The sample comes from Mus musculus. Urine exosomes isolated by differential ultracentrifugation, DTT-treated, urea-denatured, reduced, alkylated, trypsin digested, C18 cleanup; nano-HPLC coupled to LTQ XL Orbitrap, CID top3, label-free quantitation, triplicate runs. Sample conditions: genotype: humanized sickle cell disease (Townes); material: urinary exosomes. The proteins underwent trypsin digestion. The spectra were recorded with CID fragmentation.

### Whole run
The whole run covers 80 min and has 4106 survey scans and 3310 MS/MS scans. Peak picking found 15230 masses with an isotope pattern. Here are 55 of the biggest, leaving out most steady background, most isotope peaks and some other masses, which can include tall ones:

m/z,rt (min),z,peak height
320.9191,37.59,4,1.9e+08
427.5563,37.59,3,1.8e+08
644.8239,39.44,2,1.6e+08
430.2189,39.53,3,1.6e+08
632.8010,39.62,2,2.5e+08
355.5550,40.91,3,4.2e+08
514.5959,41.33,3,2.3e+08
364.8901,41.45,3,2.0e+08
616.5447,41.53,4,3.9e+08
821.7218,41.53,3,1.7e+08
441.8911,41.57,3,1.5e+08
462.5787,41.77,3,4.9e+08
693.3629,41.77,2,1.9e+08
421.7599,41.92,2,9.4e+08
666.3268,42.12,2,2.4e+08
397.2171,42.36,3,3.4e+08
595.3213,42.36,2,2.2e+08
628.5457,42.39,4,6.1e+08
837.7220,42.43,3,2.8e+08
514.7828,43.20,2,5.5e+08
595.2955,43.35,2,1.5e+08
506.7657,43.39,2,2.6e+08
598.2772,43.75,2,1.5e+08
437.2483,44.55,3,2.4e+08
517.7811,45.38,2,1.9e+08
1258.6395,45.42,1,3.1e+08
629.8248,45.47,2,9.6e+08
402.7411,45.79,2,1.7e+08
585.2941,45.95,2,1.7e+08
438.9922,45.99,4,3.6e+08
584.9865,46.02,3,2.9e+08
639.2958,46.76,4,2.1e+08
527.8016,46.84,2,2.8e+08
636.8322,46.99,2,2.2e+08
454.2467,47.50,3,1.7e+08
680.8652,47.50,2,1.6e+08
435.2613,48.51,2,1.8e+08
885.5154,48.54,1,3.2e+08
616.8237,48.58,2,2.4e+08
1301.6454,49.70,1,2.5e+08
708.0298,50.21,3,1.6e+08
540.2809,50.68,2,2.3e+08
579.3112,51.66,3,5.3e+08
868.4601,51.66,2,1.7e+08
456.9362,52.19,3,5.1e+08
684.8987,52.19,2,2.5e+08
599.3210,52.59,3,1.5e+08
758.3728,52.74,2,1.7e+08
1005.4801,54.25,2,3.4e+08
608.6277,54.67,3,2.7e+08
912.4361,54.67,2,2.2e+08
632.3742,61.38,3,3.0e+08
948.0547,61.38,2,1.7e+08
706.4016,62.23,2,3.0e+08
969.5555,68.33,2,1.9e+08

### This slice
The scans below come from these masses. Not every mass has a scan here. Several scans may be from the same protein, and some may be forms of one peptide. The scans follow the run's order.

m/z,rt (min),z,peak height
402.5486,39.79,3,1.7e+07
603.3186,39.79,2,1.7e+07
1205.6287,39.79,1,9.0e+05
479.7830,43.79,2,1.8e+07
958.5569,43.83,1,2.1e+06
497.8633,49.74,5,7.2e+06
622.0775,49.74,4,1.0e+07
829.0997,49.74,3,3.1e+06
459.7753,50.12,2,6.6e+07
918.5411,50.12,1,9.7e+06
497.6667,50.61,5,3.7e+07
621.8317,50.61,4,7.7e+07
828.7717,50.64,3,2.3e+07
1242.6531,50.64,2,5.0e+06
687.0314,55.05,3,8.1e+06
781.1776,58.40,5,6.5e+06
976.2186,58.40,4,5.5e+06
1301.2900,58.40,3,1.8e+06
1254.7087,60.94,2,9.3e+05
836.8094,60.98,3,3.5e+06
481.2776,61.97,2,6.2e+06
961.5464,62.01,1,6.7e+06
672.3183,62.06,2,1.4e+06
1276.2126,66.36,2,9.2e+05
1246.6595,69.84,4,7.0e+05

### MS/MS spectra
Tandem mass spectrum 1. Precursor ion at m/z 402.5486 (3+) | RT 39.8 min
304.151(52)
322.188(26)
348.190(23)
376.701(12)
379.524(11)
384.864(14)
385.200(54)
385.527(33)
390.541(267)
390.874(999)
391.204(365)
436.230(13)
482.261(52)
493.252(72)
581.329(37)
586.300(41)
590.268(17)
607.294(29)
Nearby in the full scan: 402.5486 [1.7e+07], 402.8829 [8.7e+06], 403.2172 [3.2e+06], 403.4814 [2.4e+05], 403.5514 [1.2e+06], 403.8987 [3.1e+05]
Putative IDs:
1. EKIEVNGNFR (90%)
Labelled peaks:
322.188  y2
436.230  y3
493.252  y4
607.294  y5
304.151  y5^2
590.268  y5-NH3
482.261  b4-H2O
581.329  b5-H2O
348.190  b6-H2O^2
376.701  b7-H2O^2

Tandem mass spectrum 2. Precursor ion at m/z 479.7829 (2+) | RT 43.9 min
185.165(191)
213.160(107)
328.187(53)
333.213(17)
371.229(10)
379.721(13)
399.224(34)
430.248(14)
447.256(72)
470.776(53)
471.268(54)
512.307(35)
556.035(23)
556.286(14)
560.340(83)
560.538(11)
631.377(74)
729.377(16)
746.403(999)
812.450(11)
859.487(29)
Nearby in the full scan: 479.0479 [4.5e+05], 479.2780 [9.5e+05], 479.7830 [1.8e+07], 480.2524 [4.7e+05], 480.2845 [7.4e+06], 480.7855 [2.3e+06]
Putative IDs:
1. VLDALNSVK (99%)
Labelled peaks:
333.213  y3
447.256  y4
560.340  y5
631.377  y6
746.403  y7
859.487  y8
430.248  y8^2
213.160  b2
328.187  b3
399.224  b4
512.307  b5
812.450  b8
729.377  y7-NH3
185.165  a2
371.229  a4
470.776  precursor-H2O^2
471.268  precursor-NH3^2

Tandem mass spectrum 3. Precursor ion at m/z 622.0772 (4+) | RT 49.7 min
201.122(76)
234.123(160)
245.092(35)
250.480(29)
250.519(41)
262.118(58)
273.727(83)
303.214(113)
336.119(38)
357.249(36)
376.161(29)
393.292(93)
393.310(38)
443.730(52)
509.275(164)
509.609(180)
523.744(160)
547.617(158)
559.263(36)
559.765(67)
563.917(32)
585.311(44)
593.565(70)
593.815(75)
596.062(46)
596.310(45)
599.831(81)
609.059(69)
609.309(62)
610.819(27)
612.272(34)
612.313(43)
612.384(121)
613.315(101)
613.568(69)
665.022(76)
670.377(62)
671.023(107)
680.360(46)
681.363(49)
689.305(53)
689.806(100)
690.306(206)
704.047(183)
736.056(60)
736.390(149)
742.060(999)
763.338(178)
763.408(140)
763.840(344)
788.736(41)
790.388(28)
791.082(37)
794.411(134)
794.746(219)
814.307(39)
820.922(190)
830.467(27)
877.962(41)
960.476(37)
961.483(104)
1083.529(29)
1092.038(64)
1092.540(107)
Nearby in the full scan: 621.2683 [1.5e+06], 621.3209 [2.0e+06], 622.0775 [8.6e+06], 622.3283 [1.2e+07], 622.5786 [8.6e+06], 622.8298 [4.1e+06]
Putative IDs:
1. NFNVEKIN[Deamidated]GEWHTIILASDKR (90%)
Labelled peaks:
303.214  y2
670.377  y11^2
763.408  y13^2
509.275  y13^3
820.922  y14^2
547.617  y14^3
585.311  y15^3
671.023  y17^3
704.047  y18^3
742.060  y19^3
791.082  y20^3
593.565  y20^4
262.118  b2
376.161  b3
960.476  b8
1092.038  b19^2
245.092  b2-NH3
1083.529  b19-NH3^2
234.123  a2
509.609  y13^3 M+1
593.815  y20^4 M+1
1092.540  b19^2 M+1

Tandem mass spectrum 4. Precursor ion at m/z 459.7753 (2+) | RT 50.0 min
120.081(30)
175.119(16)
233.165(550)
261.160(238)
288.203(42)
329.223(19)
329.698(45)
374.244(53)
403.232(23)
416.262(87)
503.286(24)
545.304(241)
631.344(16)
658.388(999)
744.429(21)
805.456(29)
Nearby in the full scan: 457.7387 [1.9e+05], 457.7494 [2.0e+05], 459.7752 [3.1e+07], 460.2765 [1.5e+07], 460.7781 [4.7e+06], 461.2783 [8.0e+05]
Putative IDs:
1. LFLEQIR (99%)
Labelled peaks:
175.119  y1
288.203  y2
416.262  y3
545.304  y4
658.388  y5
329.698  y5^2
805.456  y6
403.232  y6^2
261.160  b2
374.244  b3
503.286  b4
631.344  b5
744.429  b6
233.165  a2
120.081  Imm-F

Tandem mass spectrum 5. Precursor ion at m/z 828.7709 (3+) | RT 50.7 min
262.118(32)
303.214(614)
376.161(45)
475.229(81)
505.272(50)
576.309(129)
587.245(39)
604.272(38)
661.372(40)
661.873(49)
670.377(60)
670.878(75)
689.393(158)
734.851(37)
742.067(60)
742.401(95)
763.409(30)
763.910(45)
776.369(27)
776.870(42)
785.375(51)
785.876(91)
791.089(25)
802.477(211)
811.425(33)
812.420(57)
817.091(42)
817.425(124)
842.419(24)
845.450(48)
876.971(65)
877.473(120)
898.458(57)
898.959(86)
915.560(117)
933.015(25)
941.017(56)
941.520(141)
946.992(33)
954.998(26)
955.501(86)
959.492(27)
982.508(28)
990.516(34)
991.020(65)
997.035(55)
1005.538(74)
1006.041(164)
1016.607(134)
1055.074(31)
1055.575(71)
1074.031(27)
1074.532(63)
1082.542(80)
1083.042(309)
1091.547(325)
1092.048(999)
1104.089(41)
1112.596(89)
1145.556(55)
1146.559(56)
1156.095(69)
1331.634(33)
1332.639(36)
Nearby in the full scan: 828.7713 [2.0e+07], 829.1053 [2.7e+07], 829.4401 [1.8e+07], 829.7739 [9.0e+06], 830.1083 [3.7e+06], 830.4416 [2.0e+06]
Against scan 3, this peptide measures about 0.99 Da lighter. Shared peaks include that scan's b2, b3, y2, y11^2 and y13^2. Shifted by that mass, divided by the ion's charge: that scan's b8 to 959.492, b19^2 to 1091.547.
Putative IDs:
1. NFNVEKINGEWHTIILASDKR (99%)
Labelled peaks:
303.214  y2
505.272  y4
576.309  y5
689.393  y6
802.477  y7
915.560  y8
1016.607  y9
670.377  y11^2
763.409  y13^2
876.971  y15^2
941.017  y16^2
1005.538  y17^2
1055.074  y18^2
262.118  b2
376.161  b3
475.229  b4
604.272  b5
845.450  b7
959.492  b8
1145.556  b10
1331.634  b11
734.851  b12^2
785.375  b13^2
898.458  b15^2
954.998  b16^2
990.516  b17^2
1091.547  b19^2
661.372  y11-H2O^2
811.425  y14-H2O^2
997.035  y17-NH3^2
587.245  b5-NH3
776.369  b13-H2O^2
1082.542  b19-H2O^2
1083.042  b19-NH3^2
661.873  y11-H2O^2 M+1
670.878  y11^2 M+1
763.910  y13^2 M+1
776.870  b13-H2O^2 M+1
785.876  b13^2 M+1
877.473  y15^2 M+1
898.959  b15^2 M+1
991.020  b17^2 M+1
1006.041  y17^2 M+1
1055.575  y18^2 M+1
1146.559  b10 M+1
1332.639  b11 M+1

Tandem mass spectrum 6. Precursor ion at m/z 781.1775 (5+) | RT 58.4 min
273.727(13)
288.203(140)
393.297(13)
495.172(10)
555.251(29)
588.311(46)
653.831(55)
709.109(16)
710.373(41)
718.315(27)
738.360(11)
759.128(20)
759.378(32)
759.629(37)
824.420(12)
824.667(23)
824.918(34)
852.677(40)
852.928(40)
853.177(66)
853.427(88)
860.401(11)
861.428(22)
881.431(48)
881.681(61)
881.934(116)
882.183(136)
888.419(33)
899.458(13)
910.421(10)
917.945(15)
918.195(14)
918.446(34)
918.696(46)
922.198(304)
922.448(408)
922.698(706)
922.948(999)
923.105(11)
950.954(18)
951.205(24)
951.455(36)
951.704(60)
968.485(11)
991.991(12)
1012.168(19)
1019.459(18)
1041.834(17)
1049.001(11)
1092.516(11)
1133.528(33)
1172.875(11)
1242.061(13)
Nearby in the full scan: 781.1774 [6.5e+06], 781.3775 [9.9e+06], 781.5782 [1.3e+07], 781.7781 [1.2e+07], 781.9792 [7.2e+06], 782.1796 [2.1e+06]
Putative IDs:
1. TDYDNFLMAHLINEKDGETFQLMGLYGREPDLR (60%)
2. other (40%)
Labelled peaks:
288.203  y2
588.311  y10^2
653.831  y11^2
710.373  y12^2
1049.001  y18^2
495.172  b4
1242.061  b21^2

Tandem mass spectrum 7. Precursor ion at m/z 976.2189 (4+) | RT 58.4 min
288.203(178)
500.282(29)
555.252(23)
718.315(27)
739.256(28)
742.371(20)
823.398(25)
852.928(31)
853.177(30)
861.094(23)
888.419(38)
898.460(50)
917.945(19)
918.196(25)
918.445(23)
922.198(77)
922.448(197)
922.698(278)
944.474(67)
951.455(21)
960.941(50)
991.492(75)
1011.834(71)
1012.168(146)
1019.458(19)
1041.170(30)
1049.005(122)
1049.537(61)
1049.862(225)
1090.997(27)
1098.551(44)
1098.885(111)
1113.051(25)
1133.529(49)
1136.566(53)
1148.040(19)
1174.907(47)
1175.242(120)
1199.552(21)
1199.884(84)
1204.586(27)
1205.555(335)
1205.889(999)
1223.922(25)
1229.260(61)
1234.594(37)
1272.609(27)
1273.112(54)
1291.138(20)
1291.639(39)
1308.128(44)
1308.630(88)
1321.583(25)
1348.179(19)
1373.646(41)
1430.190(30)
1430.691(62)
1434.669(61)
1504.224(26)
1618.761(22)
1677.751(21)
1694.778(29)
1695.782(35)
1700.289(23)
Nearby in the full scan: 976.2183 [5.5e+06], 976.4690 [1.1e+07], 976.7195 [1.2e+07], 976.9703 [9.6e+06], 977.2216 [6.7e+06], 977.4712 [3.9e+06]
Putative IDs:
1. TDYDNFLMAHLINEKDGETFQLMGLYGREPDLR (90%)
Labelled peaks:
288.203  y2
500.282  y4
898.460  y15^2
991.492  y17^2
1049.005  y18^2
1113.051  y19^2
742.371  y19^3
1234.594  y21^2
823.398  y21^3
1291.138  y22^2
861.094  y22^3
944.474  y24^3
1011.834  y26^3
1049.537  y27^3
1098.551  y28^3
1136.566  y29^3
1174.907  y30^3
1229.260  y31^3
922.198  y31^4
1321.583  b11
1434.669  b12
1677.751  b14
960.941  b16^2
1205.555  b31^3
739.256  b6-NH3
922.448  y31^4 M+1
922.698  y31^4 M+2
1012.168  y26^3 M+1
1098.885  y28^3 M+1
1175.242  y30^3 M+1
1205.889  b31^3 M+1
1291.639  y22^2 M+1

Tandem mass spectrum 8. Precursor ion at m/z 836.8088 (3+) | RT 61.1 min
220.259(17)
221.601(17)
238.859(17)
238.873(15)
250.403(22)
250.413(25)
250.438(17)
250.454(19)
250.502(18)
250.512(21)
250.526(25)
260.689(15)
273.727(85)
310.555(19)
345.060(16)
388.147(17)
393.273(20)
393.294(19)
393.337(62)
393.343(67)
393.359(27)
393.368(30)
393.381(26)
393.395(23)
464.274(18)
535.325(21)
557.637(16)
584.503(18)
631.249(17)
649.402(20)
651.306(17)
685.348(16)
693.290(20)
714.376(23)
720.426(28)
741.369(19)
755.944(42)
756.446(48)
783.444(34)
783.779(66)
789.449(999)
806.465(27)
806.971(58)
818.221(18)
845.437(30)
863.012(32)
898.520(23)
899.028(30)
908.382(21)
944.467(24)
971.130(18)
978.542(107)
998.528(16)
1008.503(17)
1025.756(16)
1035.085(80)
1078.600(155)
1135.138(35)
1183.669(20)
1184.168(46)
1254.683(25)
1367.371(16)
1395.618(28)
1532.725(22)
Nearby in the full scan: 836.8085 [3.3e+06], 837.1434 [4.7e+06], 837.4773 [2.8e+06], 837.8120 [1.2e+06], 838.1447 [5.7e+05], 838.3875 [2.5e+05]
Putative IDs:
1. AAPLSLC[Carbamidomethyl]ALTAVDQSVLLLKPEAK (90%)
Labelled peaks:
720.426  y13^2
755.944  y14^2
806.465  y15^2
863.012  y16^2
898.520  y17^2
978.542  y18^2
1035.085  y19^2
1078.600  y20^2
1135.138  y21^2
1183.669  y22^2
789.449  y22^3
998.528  b10
535.325  b6-H2O
756.446  y14^2 M+1
899.028  y17^2 M+1
1184.168  y22^2 M+1

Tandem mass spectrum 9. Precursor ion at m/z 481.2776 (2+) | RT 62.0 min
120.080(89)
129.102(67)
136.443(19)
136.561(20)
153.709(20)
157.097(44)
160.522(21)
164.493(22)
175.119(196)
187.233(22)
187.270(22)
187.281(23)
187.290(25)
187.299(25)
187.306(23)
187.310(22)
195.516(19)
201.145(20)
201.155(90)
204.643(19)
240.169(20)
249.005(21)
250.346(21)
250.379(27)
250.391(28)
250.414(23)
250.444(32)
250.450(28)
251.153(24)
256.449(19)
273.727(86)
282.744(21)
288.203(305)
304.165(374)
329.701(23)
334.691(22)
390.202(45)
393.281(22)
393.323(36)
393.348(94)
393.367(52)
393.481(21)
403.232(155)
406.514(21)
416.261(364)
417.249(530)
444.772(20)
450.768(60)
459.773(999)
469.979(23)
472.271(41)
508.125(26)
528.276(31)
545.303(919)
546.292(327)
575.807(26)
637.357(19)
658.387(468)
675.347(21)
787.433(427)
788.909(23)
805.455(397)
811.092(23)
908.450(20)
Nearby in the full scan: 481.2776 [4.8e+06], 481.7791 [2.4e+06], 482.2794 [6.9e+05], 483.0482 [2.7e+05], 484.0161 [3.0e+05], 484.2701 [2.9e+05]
Compared with scan 4, the neutral mass is about 43.00 Da heavier. Recurring here: scan 4's y1, y2, y3, y4, y5, y5^2, y6 and y6^2. Shifted by that mass: that scan's b2 to 304.165, b3 to 417.249, b4 to 546.292, b6 to 787.433.
Putative IDs:
1. [Carbamyl]-LFLEQIR (90%)
Labelled peaks:
175.119  y1
288.203  y2
416.261  y3
545.303  y4
658.387  y5
329.701  y5^2
805.455  y6
403.232  y6^2
157.097  b1
304.165  b2
417.249  b3
546.292  b4
787.433  b6
528.276  b4-H2O
129.102  a1
472.271  precursor-H2O^2
390.202  int. FLE
120.080  Imm-F

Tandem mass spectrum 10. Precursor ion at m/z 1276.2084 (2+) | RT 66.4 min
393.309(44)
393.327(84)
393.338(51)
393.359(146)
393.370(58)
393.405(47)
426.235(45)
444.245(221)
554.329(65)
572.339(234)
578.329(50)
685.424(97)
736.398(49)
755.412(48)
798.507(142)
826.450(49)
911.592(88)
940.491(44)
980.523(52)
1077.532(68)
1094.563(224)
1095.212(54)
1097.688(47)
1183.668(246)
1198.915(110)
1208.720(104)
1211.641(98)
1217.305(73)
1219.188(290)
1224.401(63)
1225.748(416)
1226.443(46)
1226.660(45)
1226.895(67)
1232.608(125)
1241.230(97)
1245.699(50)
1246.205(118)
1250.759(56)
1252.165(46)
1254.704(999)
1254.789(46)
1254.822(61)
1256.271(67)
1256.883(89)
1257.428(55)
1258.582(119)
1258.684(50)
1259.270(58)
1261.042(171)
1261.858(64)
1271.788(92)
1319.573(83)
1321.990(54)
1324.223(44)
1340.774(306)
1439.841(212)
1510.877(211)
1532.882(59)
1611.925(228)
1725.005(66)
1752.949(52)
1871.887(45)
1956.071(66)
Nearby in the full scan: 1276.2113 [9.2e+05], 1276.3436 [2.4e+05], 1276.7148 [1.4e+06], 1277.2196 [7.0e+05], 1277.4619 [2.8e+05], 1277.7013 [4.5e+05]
Putative IDs:
1. [Carbamyl]-AAPLSLC[Carbamidomethyl]ALTAVDQSVLLLKPEAK (75%)
2. other (25%)
Labelled peaks:
444.245  y4
572.339  y5
685.424  y6
798.507  y7
911.592  y8
1097.688  y10
1225.748  y11
1340.774  y12
1439.841  y13
1510.877  y14
1611.925  y15
1725.005  y16
1956.071  y18
1183.668  y22^2
1219.188  y23^2
940.491  b9
1211.641  b12
426.235  y4-H2O
554.329  y5-H2O
1208.720  y11-NH3
578.329  b6-H2O
1094.563  b11-H2O

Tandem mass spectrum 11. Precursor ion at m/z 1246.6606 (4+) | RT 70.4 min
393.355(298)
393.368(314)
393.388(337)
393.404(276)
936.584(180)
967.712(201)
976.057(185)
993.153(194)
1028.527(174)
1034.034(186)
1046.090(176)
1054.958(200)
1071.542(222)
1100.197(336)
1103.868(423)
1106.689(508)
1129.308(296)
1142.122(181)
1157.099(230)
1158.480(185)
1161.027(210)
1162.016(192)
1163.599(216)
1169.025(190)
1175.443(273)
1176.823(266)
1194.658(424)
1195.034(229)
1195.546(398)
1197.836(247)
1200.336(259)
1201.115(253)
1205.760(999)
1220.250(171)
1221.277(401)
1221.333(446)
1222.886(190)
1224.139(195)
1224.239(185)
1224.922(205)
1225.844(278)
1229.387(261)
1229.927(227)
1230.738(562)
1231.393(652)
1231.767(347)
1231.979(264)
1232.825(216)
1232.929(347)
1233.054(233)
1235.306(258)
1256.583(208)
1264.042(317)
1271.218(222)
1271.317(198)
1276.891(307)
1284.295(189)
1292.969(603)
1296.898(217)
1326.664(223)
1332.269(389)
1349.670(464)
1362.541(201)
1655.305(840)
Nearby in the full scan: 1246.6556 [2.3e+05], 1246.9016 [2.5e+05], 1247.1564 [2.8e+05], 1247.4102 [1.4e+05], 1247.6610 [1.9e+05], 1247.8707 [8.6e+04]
Putative IDs: none found

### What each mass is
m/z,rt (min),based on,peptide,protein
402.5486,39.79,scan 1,EKIEVNGNFR,a variant or close relative of Mup11
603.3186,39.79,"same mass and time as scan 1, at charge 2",EKIEVNGNFR,a variant or close relative of Mup11
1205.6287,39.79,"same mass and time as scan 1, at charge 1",EKIEVNGNFR,a variant or close relative of Mup11
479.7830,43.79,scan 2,VLDALNSVK,Ca1
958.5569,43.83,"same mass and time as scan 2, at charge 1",VLDALNSVK,Ca1
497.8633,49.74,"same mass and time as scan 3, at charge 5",NFNVEKIN[Deamidated]GEWHTIILASDKR,Mup11 (or a close relative)
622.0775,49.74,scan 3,NFNVEKIN[Deamidated]GEWHTIILASDKR,Mup11 (or a close relative)
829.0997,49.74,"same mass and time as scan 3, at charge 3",NFNVEKIN[Deamidated]GEWHTIILASDKR,Mup11 (or a close relative)
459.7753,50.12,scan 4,LFLEQIR,a variant or close relative of Mup11
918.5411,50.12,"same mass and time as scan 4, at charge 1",LFLEQIR,a variant or close relative of Mup11
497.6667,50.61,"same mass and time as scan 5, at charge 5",NFNVEKINGEWHTIILASDKR,Mup11 (or a close relative)
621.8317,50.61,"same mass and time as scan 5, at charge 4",NFNVEKINGEWHTIILASDKR,Mup11 (or a close relative)
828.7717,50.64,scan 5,NFNVEKINGEWHTIILASDKR,Mup11 (or a close relative)
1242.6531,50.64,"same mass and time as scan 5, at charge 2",NFNVEKINGEWHTIILASDKR,Mup11 (or a close relative)
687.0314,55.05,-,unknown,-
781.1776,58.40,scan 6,TDYDNFLMAHLINEKDGETFQLMGLYGREPDLR (uncertain),"a variant or close relative of Mup11, if the peptide is right"
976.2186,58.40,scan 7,TDYDNFLMAHLINEKDGETFQLMGLYGREPDLR,a variant or close relative of Mup11
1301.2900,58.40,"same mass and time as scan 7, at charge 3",TDYDNFLMAHLINEKDGETFQLMGLYGREPDLR,a variant or close relative of Mup11
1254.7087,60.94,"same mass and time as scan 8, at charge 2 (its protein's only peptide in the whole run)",AAPLSLC[Carbamidomethyl]ALTAVDQSVLLLKPEAK,Pzp (rests on one peptide)
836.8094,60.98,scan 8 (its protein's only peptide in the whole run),AAPLSLC[Carbamidomethyl]ALTAVDQSVLLLKPEAK,Pzp (rests on one peptide)
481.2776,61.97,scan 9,[Carbamyl]-LFLEQIR,a variant or close relative of Mup11
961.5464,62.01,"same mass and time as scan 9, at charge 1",[Carbamyl]-LFLEQIR,a variant or close relative of Mup11
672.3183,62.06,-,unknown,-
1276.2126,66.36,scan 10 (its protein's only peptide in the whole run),[Carbamyl]-AAPLSLC[Carbamidomethyl]ALTAVDQSVLLLKPEAK (uncertain),"Pzp, if the peptide is right (rests on one peptide)"
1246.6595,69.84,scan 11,unknown,-

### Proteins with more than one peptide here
- Scans 1, 3, 4, 5, 7 and 9: 4 peptides of Major urinary protein 11 (Mup11, P04938) or of its close relatives. Scan 6 may belong here too.